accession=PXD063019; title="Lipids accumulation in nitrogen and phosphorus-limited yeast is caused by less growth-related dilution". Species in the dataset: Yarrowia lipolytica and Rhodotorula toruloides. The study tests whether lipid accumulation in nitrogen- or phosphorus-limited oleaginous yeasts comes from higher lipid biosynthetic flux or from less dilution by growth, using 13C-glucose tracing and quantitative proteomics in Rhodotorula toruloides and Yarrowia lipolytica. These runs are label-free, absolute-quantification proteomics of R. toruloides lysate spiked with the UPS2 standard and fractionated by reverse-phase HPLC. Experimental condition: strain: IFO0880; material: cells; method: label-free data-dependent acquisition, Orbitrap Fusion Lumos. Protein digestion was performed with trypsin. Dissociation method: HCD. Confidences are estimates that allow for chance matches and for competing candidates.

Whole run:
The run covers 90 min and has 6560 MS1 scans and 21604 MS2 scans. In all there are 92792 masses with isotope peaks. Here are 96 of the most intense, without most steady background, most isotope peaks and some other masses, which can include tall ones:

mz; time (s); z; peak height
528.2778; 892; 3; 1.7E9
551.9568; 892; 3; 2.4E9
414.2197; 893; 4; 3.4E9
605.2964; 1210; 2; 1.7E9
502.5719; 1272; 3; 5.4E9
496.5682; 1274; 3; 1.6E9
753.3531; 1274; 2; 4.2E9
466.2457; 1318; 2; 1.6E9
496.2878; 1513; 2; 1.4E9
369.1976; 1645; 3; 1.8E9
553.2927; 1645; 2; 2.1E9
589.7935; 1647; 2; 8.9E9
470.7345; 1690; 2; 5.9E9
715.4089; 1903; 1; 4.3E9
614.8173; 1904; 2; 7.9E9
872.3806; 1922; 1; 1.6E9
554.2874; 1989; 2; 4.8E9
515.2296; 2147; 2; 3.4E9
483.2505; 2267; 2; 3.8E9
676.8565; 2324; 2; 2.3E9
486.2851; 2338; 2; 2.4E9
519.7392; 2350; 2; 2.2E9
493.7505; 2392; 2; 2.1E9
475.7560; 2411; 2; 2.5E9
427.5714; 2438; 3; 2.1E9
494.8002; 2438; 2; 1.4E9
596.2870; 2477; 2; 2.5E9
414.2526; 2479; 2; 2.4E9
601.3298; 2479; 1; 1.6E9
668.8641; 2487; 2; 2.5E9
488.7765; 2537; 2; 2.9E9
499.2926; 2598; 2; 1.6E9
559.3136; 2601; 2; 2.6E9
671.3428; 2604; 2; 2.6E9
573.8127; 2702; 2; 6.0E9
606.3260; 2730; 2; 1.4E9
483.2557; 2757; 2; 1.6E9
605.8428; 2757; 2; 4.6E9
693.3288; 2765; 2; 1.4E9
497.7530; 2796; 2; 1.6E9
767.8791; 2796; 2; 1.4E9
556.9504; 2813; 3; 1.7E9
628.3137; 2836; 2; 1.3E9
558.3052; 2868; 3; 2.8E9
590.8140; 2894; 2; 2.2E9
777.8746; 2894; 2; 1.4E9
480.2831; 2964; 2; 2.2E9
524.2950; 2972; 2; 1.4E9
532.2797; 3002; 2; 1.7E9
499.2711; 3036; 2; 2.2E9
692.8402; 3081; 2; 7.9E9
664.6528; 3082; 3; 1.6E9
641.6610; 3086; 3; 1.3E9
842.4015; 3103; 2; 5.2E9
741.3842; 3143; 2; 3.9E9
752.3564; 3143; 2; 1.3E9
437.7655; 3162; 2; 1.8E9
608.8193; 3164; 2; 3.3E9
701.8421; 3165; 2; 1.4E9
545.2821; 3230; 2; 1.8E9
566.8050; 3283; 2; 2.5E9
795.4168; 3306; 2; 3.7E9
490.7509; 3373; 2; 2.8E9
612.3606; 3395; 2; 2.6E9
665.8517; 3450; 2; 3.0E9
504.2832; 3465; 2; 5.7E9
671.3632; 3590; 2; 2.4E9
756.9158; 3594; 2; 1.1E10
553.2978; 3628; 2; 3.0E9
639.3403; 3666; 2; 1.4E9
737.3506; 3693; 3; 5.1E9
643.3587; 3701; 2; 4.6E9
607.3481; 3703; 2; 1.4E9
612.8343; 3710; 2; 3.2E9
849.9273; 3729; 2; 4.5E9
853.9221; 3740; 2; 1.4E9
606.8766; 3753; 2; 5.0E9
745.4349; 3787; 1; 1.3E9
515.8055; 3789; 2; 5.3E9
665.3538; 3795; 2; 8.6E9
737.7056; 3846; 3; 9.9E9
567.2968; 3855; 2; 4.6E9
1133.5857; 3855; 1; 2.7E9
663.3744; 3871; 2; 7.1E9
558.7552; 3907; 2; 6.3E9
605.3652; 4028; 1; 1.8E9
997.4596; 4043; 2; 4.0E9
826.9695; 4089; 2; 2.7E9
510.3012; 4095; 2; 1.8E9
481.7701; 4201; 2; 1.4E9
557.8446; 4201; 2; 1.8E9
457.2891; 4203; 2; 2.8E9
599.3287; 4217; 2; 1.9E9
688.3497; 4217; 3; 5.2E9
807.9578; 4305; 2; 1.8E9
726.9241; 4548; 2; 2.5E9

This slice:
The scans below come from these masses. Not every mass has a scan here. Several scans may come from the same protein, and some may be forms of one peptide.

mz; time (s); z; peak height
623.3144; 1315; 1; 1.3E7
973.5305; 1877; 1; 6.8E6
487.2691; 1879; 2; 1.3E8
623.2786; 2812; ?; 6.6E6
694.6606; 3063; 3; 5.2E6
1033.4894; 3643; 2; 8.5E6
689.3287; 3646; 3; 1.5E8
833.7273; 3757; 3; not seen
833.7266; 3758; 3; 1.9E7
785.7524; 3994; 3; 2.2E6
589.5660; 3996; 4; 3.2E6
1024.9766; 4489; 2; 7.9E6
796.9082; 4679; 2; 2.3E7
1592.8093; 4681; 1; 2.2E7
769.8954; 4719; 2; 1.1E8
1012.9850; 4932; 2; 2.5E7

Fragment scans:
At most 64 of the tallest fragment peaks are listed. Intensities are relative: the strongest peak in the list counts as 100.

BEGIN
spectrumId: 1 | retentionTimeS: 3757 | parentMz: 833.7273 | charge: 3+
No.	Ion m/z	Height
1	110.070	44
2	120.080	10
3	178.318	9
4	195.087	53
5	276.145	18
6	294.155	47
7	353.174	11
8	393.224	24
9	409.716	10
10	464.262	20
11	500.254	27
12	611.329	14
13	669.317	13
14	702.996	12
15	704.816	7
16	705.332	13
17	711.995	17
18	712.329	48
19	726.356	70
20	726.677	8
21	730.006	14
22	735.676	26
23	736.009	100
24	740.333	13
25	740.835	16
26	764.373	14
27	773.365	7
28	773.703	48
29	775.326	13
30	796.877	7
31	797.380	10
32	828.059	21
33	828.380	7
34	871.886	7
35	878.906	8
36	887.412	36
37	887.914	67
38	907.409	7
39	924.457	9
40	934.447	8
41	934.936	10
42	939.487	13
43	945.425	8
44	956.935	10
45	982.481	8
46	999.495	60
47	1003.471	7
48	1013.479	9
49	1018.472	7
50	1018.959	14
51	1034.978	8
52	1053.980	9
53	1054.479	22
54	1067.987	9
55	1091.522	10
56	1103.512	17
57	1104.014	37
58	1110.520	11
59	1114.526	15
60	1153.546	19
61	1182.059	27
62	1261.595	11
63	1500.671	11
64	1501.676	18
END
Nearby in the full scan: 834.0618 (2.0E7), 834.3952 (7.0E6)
Rank 1: HGVVAFDPTGEQFDPNRHEALY
P(correct): 99%
Source protein: GrpE protein homolog (FGENESH: predicted gene_6.96, A0A0K3CEG9)
Labelled peaks: imm(H) at 110.070, imm(F) at 120.080, b2 at 195.087, b3-H2O at 276.145, b3 at 294.155, b4 at 393.224, b5 at 464.262, y8++ at 500.254, b6 at 611.329, b7 at 726.356, y19+++ at 736.009, p-NH3+++ at 828.059, y15-NH3++ at 878.906, y15++ at 887.412, y15++ isotope at 887.914, b9 at 924.457, b17++ at 934.447, y8-NH3 at 982.481, y8 at 999.495, y18++ at 1053.980, y18++ isotope at 1054.479, y19++ at 1103.512, y19++ isotope at 1104.014, b11 at 1110.520, y9 at 1114.526, y10 at 1261.595, b14 at 1500.671, y12-NH3 at 1501.676

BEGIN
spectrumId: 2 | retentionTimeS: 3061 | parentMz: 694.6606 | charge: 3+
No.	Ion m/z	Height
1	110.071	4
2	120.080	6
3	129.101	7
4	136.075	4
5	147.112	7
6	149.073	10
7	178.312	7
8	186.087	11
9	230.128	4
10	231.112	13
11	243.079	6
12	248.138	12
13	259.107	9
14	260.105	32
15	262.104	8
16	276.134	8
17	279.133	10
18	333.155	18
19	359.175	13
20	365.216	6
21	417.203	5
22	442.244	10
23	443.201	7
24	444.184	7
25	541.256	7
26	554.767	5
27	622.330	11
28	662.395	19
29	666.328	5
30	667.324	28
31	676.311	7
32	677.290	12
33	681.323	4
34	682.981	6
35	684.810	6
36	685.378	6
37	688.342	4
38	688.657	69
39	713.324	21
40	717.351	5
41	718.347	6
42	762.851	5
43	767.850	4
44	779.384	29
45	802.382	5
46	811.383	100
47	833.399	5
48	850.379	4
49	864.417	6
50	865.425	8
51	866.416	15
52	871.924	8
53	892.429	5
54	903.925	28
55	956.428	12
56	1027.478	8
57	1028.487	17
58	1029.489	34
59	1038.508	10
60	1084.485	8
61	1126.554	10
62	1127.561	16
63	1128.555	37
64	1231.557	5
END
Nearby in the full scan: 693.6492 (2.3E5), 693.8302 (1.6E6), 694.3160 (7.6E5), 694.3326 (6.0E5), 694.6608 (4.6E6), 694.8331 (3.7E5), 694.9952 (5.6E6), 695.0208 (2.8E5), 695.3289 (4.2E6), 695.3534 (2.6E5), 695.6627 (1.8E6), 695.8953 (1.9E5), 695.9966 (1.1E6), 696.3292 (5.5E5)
Rank 1: QFGQPVGHFQGM(+15.99)QMQFAK
P(correct): 55%
Alternative assignments: QFGQPVGHFQGMQM(+15.99)QFAK 45%
The peaks do not settle the modification site.
Source protein: Short/branched chain specific acyl-CoA dehydrogenase, mitochondrial (RHTO0S_08e00650g, A0A061B1K7)
Labelled peaks under the best match: imm(H) at 110.071, imm(F) at 120.080, y1-H2O at 129.101, y1 at 147.112, internal-GQ at 186.087, a2 at 248.138, b2-NH3 at 259.107, internal-QM at 260.105, b2 at 276.134, b3 at 333.155, y3 at 365.216, b8-H2O++ at 417.203, b4-H2O at 443.201, b4-NH3 at 444.184, b10-H2O++ at 554.767, y12-CH4SO++ at 681.323, y11++ at 684.810, p-H2O+++ at 688.657, y12++ at 713.324, y13++ at 762.851, y14-CH4SO++ at 779.384, y14++ at 811.383, b8-H2O at 833.399, b15-H2O++ at 850.379, y16-CH4SO++ at 871.924, y8-CH4SO at 892.429, y16++ at 903.925, y8 at 956.428, y9 at 1084.485, b10 at 1126.554, y10 at 1231.557

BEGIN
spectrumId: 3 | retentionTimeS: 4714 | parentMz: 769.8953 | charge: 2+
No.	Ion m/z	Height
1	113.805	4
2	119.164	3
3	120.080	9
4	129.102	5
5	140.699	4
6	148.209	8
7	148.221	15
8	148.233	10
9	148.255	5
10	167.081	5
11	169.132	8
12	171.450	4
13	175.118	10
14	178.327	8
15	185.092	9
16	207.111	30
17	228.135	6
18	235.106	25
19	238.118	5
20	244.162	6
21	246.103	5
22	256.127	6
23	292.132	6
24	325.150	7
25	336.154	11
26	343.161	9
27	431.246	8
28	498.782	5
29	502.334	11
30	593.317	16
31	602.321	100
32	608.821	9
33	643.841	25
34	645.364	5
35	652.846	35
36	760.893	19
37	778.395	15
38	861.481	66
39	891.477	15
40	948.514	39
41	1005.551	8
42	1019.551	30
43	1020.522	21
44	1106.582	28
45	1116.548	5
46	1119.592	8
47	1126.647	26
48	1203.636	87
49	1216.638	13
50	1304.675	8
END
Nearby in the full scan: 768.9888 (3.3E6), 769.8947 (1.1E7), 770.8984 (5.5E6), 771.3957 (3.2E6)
Rank 1: SFTPSASPFDTLIR
P(correct): 99%
Source protein: P-loop containing nucleoside triphosphate hydrolase protein (AAT19DRAFT_12209, A0A2T0AFJ9)
Labelled peaks: imm(F) at 120.080, internal-PS-H2O at 167.081, y1 at 175.118, internal-PS at 185.092, a2 at 207.111, b2 at 235.106, internal-PSA-H2O at 238.118, internal-PSA at 256.127, b3 at 336.154, internal-PSAS at 343.161, y7++ at 431.246, y4 at 502.334, y11-H2O++ at 593.317, y11++ at 602.321, y12-H2O++ at 643.841, y12++ at 652.846, p-H2O++ at 760.893, y7 at 861.481, y8 at 948.514, y9 at 1019.551, y10 at 1106.582, y11 at 1203.636, y12 at 1304.675

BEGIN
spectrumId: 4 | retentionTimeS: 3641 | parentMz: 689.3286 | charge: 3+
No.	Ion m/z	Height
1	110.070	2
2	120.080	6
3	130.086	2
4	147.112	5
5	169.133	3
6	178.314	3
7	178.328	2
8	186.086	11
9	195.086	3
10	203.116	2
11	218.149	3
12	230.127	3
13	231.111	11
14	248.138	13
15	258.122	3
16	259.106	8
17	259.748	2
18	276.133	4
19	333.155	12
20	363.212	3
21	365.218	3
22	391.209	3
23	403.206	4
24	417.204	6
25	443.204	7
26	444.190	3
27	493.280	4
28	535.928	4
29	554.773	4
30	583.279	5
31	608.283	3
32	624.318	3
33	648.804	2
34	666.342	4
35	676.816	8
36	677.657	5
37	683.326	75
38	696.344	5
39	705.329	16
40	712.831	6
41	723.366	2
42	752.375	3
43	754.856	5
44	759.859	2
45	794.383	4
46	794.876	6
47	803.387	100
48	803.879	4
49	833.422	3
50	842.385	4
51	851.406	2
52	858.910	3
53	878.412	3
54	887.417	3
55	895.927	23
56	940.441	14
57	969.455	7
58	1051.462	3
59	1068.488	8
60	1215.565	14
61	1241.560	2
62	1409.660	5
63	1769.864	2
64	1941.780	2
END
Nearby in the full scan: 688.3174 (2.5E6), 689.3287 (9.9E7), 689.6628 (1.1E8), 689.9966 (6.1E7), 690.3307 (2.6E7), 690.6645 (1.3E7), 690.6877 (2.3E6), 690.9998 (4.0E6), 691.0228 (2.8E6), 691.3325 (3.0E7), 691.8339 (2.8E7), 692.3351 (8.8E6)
Rank 1: QFGQPVGHFQGMQMQFAK
P(correct): 99%
Source protein: Short/branched chain specific acyl-CoA dehydrogenase, mitochondrial (RHTO0S_08e00650g, A0A061B1K7)
Labelled peaks: imm(H) at 110.070, imm(F) at 120.080, y1-NH3 at 130.086, y1 at 147.112, internal-GQ at 186.086, internal-GH at 195.086, y2 at 218.149, a2 at 248.138, b2-H2O at 258.122, b2-NH3 at 259.106, b2 at 276.133, b3 at 333.155, y3 at 365.218, internal-PVGH at 391.209, b8-H2O++ at 417.204, b4-H2O at 443.204, b4-NH3 at 444.190, y4 at 493.280, b10-H2O++ at 554.773, b11-H2O++ at 583.279, y10++ at 608.283, y5 at 624.318, b12-H2O++ at 648.804, y11++ at 676.816, p-H2O+++ at 683.326, b7-H2O at 696.344, y12++ at 705.329, b13-H2O++ at 712.831, y6 at 752.375, y13++ at 754.856, y14-NH3++ at 794.876, y14++ at 803.387, b15-H2O++ at 842.385, b8 at 851.406, y15-NH3++ at 858.910, y16-NH3++ at 887.417, y16++ at 895.927, y8 at 940.441, y17++ at 969.455, y9-NH3 at 1051.462, y9 at 1068.488, y10 at 1215.565, y12 at 1409.660

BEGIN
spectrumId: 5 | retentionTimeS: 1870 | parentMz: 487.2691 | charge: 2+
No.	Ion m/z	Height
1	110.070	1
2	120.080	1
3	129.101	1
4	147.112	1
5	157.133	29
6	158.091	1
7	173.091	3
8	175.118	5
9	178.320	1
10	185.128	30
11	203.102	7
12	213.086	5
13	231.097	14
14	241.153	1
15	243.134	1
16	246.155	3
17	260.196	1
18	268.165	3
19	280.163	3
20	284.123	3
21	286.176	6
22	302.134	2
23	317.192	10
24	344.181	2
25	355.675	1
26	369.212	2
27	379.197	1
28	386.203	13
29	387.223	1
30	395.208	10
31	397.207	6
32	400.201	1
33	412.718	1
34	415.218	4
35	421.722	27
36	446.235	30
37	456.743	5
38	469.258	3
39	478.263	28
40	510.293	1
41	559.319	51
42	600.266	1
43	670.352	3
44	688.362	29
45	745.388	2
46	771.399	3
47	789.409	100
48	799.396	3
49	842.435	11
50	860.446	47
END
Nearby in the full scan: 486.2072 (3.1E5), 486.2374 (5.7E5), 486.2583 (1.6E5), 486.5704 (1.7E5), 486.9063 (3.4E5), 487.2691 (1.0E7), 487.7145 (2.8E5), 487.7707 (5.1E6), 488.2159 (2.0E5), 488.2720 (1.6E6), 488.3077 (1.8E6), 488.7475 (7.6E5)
Rank 1: IATEIEAAR
P(correct): 99%
Source protein: Short/branched chain specific acyl-CoA dehydrogenase, mitochondrial (RHTO0S_08e00650g, A0A061B1K7)
Labelled peaks: a2 at 157.133, y1-NH3 at 158.091, internal-AT at 173.091, y1 at 175.118, b2 at 185.128, internal-TE-CO at 203.102, internal-TE-H2O at 213.086, internal-TE at 231.097, internal-EI at 243.134, y2 at 246.155, b3-H2O at 268.165, y5++ at 280.163, internal-ATE-H2O at 284.123, b3 at 286.176, internal-ATE at 302.134, y3 at 317.192, internal-TEI at 344.181, y7-H2O++ at 386.203, a4 at 387.223, y7++ at 395.208, b4-H2O at 397.207, b4 at 415.218, y8-H2O++ at 421.722, y4 at 446.235, p-H2O++ at 478.263, b5-H2O at 510.293, y5 at 559.319, y6-H2O at 670.352, y6 at 688.362, y7-H2O at 771.399, y7 at 789.409, y8-H2O at 842.435, y8 at 860.446

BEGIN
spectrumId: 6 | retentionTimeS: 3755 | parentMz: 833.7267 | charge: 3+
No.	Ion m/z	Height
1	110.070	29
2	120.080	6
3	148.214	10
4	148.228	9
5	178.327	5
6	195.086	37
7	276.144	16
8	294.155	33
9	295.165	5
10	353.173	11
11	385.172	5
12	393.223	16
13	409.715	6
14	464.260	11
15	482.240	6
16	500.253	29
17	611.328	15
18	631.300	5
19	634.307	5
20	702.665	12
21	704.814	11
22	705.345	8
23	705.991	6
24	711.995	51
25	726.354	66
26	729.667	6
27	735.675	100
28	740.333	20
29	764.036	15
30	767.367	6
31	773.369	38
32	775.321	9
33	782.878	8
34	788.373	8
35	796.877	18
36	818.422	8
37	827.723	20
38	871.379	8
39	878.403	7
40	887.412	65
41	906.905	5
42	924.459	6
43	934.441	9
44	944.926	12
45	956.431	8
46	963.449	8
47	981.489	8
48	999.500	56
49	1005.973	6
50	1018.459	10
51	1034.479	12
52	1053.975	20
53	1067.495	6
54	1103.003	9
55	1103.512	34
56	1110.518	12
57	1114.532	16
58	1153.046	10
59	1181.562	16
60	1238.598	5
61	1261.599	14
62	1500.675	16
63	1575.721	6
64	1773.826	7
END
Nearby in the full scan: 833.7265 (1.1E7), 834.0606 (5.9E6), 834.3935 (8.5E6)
Same precursor as scan 1 and at about the same time. Shared peaks include that scan's b17++, y8, y8++, y9, y10, y15++, y18++ and y19++.
Rank 1: HGVVAFDPTGEQFDPNRHEALY
P(correct): 99%
Source protein: GrpE protein homolog (FGENESH: predicted gene_6.96, A0A0K3CEG9)
Labelled peaks: imm(H) at 110.070, imm(F) at 120.080, b2 at 195.086, b3-H2O at 276.144, b3 at 294.155, y2 at 295.165, internal-PTGE at 385.172, b4 at 393.223, b5 at 464.260, b10-H2O++ at 482.240, y8++ at 500.253, b6 at 611.328, y10++ at 631.300, internal-PNRHE at 634.307, internal-PNRHEA at 705.345, b7 at 726.354, y13++ at 788.373, p-H2O+++ at 827.723, y15-H2O++ at 878.403, y15++ at 887.412, b9 at 924.459, b17++ at 934.441, y16++ at 944.926, b10 at 981.489, y8 at 999.500, y17++ at 1018.459, y18++ at 1053.975, b19++ at 1067.495, b20++ at 1103.003, y19++ at 1103.512, b11 at 1110.518, y9 at 1114.532, y20++ at 1153.046, y21++ at 1181.562, b12 at 1238.598, y10 at 1261.599, b14 at 1500.675, y13 at 1575.721, y15 at 1773.826

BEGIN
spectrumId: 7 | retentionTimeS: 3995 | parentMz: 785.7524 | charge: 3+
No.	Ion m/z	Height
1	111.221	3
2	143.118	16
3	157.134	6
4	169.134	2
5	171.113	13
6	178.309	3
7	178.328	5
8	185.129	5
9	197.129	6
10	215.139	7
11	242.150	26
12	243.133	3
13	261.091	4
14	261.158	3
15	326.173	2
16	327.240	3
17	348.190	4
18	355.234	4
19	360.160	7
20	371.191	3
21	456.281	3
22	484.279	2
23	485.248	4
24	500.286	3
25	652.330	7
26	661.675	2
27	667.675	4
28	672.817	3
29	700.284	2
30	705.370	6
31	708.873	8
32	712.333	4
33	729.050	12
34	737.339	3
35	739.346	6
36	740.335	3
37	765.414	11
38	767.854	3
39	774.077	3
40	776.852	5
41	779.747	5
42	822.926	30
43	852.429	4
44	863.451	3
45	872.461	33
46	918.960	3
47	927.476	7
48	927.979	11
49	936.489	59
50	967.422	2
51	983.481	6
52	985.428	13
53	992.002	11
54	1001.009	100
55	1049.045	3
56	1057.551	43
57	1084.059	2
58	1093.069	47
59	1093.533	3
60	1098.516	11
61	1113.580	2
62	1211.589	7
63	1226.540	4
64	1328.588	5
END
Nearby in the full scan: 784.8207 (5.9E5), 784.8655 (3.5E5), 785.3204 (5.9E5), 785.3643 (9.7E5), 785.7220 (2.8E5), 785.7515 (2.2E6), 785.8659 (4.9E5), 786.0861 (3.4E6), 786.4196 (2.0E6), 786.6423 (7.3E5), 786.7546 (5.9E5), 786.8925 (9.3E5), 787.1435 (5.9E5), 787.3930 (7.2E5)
Rank 1: GLALEQVDILYRNSNALHSNK
P(correct): 99%
Source protein: RHTO0S06e00452g1_1 (RHTO0S_06e00452g, A0A061B2Q7)
Labelled peaks: a2 at 143.118, internal-LA-CO at 157.134, b2 at 171.113, internal-LA at 185.129, internal-LE-CO at 215.139, b3 at 242.150, internal-LE at 243.133, y2 at 261.158, a4 at 327.240, y3 at 348.190, b4 at 355.234, internal-LEQ at 371.191, a5 at 456.281, b5 at 484.279, y4 at 485.248, y11++ at 652.330, y18+++ at 705.370, y12++ at 708.873, y19+++ at 729.050, y13++ at 765.414, p-H2O+++ at 779.747, y14++ at 822.926, y8-H2O at 852.429, y15-H2O++ at 863.451, y15++ at 872.461, y16-NH3++ at 927.979, y16++ at 936.489, y17-H2O++ at 992.002, y17++ at 1001.009, y18-NH3++ at 1049.045, y18++ at 1057.551, y19-H2O++ at 1084.059, y19++ at 1093.069

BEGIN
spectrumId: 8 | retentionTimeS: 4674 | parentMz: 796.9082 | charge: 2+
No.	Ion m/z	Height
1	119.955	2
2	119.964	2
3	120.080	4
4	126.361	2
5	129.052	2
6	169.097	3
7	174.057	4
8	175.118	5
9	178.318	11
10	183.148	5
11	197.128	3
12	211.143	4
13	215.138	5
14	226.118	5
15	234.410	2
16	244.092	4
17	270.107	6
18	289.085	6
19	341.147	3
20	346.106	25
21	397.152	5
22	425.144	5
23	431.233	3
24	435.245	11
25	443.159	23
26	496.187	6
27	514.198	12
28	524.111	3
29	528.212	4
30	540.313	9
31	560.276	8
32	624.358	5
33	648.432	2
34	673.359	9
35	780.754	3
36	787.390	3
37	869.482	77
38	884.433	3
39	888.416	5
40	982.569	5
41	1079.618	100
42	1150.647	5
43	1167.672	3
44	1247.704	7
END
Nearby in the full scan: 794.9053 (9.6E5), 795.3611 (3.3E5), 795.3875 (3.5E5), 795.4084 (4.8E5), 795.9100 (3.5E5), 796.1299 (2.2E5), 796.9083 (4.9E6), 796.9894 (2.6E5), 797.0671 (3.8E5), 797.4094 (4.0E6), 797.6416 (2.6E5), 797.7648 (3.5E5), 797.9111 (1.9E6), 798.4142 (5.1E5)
Rank 1: (+42.01)-MDGPAPLPVIEQQR
P(correct): 99%
Source protein: Major facilitator superfamily (MFS) profile domain-containing protein (AAT19DRAFT_8516, A0A2T0AHF9)
Labelled peaks: internal-PA at 169.097, b1 at 174.057, y1 at 175.118, internal-PL-CO at 183.148, internal-PV at 197.128, internal-PL at 211.143, internal-GPA at 226.118, internal-DGP at 270.107, b2 at 289.085, internal-DGPA at 341.147, b3 at 346.106, b4-H2O at 425.144, y3 at 431.233, y7++ at 435.245, b4 at 443.159, b5-H2O at 496.187, b5 at 514.198, y9++ at 540.313, y4 at 560.276, y11++ at 624.358, y5 at 673.359, y7 at 869.482, y8 at 982.569, y9 at 1079.618, y10 at 1150.647, y11 at 1247.704

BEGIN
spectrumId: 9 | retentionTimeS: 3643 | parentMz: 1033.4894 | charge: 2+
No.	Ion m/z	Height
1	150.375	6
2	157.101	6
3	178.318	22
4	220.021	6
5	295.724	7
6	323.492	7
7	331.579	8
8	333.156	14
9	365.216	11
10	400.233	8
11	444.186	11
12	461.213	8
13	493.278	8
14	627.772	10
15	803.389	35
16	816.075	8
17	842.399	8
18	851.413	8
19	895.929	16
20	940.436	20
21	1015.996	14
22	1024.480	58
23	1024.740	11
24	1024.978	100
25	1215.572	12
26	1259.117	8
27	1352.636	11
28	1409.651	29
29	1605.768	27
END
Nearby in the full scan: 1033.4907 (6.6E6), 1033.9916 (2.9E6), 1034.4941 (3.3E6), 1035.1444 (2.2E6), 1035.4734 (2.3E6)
The same neutral mass as scan 4, in a different charge state and at about the same time. The peaks in common include that scan's b8, y3, y4, y8, y10, y12, y14++ and y16++.
Rank 1: QFGQPVGHFQGMQMQFAK
P(correct): 99%
Source protein: Short/branched chain specific acyl-CoA dehydrogenase, mitochondrial (RHTO0S_08e00650g, A0A061B1K7)
Labelled peaks: b3 at 333.156, y3 at 365.216, b4-NH3 at 444.186, b4 at 461.213, y4 at 493.278, y14++ at 803.389, b8 at 851.413, y16++ at 895.929, y8 at 940.436, p-H2O++ at 1024.480, p-NH3++ at 1024.978, y10 at 1215.572, y11 at 1352.636, y12 at 1409.651, y14 at 1605.768

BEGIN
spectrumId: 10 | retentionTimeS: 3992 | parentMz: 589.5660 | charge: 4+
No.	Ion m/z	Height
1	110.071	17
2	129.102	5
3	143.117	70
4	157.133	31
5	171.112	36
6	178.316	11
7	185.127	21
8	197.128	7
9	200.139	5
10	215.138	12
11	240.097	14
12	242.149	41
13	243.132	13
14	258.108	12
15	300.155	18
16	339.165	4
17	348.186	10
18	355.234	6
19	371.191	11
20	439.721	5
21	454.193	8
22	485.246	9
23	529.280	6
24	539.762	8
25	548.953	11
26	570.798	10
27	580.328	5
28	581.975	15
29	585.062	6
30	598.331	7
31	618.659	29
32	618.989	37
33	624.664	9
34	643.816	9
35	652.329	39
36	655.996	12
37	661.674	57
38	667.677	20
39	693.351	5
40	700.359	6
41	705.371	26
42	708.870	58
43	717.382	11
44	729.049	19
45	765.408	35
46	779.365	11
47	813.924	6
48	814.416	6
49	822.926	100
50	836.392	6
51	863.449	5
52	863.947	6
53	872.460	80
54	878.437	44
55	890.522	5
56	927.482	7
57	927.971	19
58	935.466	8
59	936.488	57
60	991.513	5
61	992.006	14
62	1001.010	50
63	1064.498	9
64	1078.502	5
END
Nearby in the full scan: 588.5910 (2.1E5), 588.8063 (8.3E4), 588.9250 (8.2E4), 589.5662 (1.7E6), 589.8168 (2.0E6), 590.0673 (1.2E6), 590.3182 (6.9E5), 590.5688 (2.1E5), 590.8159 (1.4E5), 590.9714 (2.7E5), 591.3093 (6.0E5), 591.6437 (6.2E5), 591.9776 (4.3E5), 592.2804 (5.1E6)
Same neutral mass as scan 7, in a different charge state and at about the same time. The peaks in common include that scan's y12++, y13++, y14++, y15++, y16++, y17++, y18+++ and y19+++.
Rank 1: GLALEQVDILYRNSNALHSNK
P(correct): 99%
Source protein: RHTO0S06e00452g1_1 (RHTO0S_06e00452g, A0A061B2Q7)
Labelled peaks: imm(H) at 110.071, y1-H2O at 129.102, a2 at 143.117, internal-LA-CO at 157.133, b2 at 171.112, internal-LA at 185.127, internal-LE-CO at 215.138, internal-EQ-H2O at 240.097, b3 at 242.149, internal-LE at 243.132, internal-EQ at 258.108, y3 at 348.186, b4 at 355.234, internal-LEQ at 371.191, y4 at 485.246, y18++++ at 529.280, y14+++ at 548.953, y10++ at 570.798, y15+++ at 581.975, p-H2O++++ at 585.062, y5 at 598.331, y16+++ at 624.664, y11-NH3++ at 643.816, y11++ at 652.329, y17+++ at 667.677, y12-NH3++ at 700.359, y18+++ at 705.371, y12++ at 708.870, y19+++ at 729.049, y13++ at 765.408, y14-H2O++ at 813.924, y14-NH3++ at 814.416, y14++ at 822.926, y15-H2O++ at 863.449, y15-NH3++ at 863.947, y15++ at 872.460, y16-NH3++ at 927.971, y16++ at 936.488, y17-H2O++ at 992.006, y17++ at 1001.010

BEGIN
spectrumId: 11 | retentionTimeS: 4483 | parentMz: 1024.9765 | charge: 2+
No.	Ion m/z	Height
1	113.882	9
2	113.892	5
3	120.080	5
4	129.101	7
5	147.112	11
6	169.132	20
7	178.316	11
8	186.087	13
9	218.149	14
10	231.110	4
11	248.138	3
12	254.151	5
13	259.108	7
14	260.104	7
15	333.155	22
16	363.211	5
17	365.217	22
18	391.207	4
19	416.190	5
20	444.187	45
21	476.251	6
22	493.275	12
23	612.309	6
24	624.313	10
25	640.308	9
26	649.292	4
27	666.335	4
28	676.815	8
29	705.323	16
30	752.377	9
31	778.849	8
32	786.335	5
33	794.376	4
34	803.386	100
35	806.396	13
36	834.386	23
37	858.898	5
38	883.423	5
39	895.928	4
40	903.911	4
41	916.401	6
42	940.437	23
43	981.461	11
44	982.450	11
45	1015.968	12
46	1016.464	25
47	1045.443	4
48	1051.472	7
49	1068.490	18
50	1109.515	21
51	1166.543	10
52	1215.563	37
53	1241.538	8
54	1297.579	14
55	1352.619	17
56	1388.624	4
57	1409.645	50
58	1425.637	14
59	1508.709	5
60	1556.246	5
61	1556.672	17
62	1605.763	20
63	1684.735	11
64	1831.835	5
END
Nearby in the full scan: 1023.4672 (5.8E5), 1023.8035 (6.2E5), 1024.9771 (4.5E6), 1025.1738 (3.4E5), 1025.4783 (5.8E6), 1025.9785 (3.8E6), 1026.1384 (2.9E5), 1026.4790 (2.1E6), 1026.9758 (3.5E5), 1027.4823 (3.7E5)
Against scan 4, the neutral mass is about 17.03 Da lighter. Recurring here: scan 4's y8, y9, y10, y11++, y12, y12++, y14++ and y16++. Moved by the same mass: scan 4's b2 to 259.108, b8 to 834.386.
Rank 1: (-17.03)-QFGQPVGHFQGMQMQFAK
P(correct): 99%
Source protein: Short/branched chain specific acyl-CoA dehydrogenase, mitochondrial (RHTO0S_08e00650g, A0A061B1K7)
Labelled peaks: imm(F) at 120.080, y1-H2O at 129.101, y1 at 147.112, internal-GQ at 186.087, y2 at 218.149, a2 at 231.110, internal-PVG at 254.151, b2 at 259.108, internal-MQ at 260.104, internal-FGQ at 333.155, y3 at 365.217, internal-PVGH at 391.207, a4 at 416.190, b4 at 444.187, y4-NH3 at 476.251, y4 at 493.275, a6 at 612.309, y5 at 624.313, b6 at 640.308, b12++ at 649.292, internal-PVGHFQ at 666.335, y11++ at 676.815, y12++ at 705.323, y6 at 752.377, b14++ at 778.849, y14++ at 803.386, a8 at 806.396, b8 at 834.386, y15-NH3++ at 858.898, y7 at 883.423, y16++ at 895.928, b16++ at 916.401, y8 at 940.437, b9 at 981.461, p-H2O++ at 1015.968, p-NH3++ at 1016.464, y9-NH3 at 1051.472, y9 at 1068.490, b10 at 1109.515, b11 at 1166.543, y10 at 1215.563, b12 at 1297.579, y11 at 1352.619, y12 at 1409.645, b13 at 1425.637, y13 at 1508.709, b14 at 1556.672, y14 at 1605.763, b15 at 1684.735

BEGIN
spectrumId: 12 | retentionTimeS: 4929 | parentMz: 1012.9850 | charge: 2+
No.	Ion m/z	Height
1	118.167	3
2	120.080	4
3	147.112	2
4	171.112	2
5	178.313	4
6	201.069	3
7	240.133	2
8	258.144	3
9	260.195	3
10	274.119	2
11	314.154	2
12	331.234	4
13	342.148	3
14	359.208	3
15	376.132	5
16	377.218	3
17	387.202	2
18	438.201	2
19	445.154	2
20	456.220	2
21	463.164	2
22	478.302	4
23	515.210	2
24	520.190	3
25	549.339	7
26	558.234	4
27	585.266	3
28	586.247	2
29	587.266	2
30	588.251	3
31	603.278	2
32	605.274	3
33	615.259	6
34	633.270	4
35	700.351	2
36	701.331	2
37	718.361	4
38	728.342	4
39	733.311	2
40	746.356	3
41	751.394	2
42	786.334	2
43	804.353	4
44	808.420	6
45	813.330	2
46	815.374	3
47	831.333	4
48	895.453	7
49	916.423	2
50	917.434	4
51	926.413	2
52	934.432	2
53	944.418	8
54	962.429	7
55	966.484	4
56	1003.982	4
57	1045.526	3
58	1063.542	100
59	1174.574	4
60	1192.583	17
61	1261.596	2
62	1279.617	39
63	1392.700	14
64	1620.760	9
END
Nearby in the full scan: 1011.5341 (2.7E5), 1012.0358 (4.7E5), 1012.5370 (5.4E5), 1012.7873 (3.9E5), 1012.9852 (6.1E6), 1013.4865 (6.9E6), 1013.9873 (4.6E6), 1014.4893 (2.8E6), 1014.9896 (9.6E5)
Rank 1: LGSFC(+125.05)LSEPASGSDAFALK
P(correct): 99%
Source protein: Short/branched chain specific acyl-CoA dehydrogenase, mitochondrial (RHTO0S_08e00650g, A0A061B1K7)
Labelled peaks: imm(F) at 120.080, y1 at 147.112, b2 at 171.112, b3-H2O at 240.133, b3 at 258.144, y2 at 260.195, internal-C(+125.05)L-CO at 314.154, y3 at 331.234, internal-C(+125.05)L at 342.148, internal-FC(+125.05) at 376.132, b4-H2O at 387.202, internal-SFC(+125.05)-H2O at 445.154, internal-SFC(+125.05) at 463.164, y4 at 478.302, internal-PASGSD at 515.210, internal-GSFC(+125.05) at 520.190, y5 at 549.339, a5 at 605.274, b5-H2O at 615.259, b5 at 633.270, a6 at 718.361, b6-H2O at 728.342, b6 at 746.356, y7 at 751.394, y8 at 808.420, b7-H2O at 815.374, y9 at 895.453, a8 at 934.432, b8-H2O at 944.418, b8 at 962.429, y10 at 966.484, p-H2O++ at 1003.982, y11-H2O at 1045.526, y11 at 1063.542, y12-H2O at 1174.574, y12 at 1192.583, y13-H2O at 1261.596, y13 at 1279.617, y14 at 1392.700, y15 at 1620.760

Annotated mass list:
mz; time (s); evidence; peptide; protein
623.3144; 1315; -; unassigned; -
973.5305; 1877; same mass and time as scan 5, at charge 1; IATEIEAAR; Short/branched chain specific acyl-CoA dehydrogenase, mitochondrial (A0A061B1K7)
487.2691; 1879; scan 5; IATEIEAAR; Short/branched chain specific acyl-CoA dehydrogenase, mitochondrial (A0A061B1K7)
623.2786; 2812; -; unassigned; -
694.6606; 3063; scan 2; QFGQPVGHFQGM(+15.99)QMQFAK (site uncertain); Short/branched chain specific acyl-CoA dehydrogenase, mitochondrial (A0A061B1K7)
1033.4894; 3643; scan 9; QFGQPVGHFQGMQMQFAK; Short/branched chain specific acyl-CoA dehydrogenase, mitochondrial (A0A061B1K7)
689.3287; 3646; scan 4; QFGQPVGHFQGMQMQFAK; Short/branched chain specific acyl-CoA dehydrogenase, mitochondrial (A0A061B1K7)
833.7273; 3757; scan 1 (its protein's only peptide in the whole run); HGVVAFDPTGEQFDPNRHEALY; GrpE protein homolog (A0A0K3CEG9) (rests on one peptide)
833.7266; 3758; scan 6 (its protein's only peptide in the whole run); HGVVAFDPTGEQFDPNRHEALY; GrpE protein homolog (A0A0K3CEG9) (rests on one peptide)
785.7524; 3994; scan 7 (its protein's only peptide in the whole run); GLALEQVDILYRNSNALHSNK; RHTO0S06e00452g1_1 (A0A061B2Q7) (rests on one peptide)
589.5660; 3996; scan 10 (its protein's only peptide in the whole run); GLALEQVDILYRNSNALHSNK; RHTO0S06e00452g1_1 (A0A061B2Q7) (rests on one peptide)
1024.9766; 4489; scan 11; (-17.03)-QFGQPVGHFQGMQMQFAK; Short/branched chain specific acyl-CoA dehydrogenase, mitochondrial (A0A061B1K7)
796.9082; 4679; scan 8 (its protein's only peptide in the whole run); (+42.01)-MDGPAPLPVIEQQR; Major facilitator superfamily (MFS) profile domain-containing protein (A0A2T0AHF9) (rests on one peptide)
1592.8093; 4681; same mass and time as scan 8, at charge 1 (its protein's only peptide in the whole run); (+42.01)-MDGPAPLPVIEQQR; Major facilitator superfamily (MFS) profile domain-containing protein (A0A2T0AHF9) (rests on one peptide)
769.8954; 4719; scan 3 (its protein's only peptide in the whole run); SFTPSASPFDTLIR; P-loop containing nucleoside triphosphate hydrolase protein (A0A2T0AFJ9) (rests on one peptide)
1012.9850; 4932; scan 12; LGSFC(+125.05)LSEPASGSDAFALK; Short/branched chain specific acyl-CoA dehydrogenase, mitochondrial (A0A061B1K7)

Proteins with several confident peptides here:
- Scans 2, 4, 5, 9, 11 and 12: 3 peptides of Short/branched chain specific acyl-CoA dehydrogenase, mitochondrial (RHTO0S_08e00650g, A0A061B1K7). These scans cover residues 157-175 and 308-334 of its 420 residues.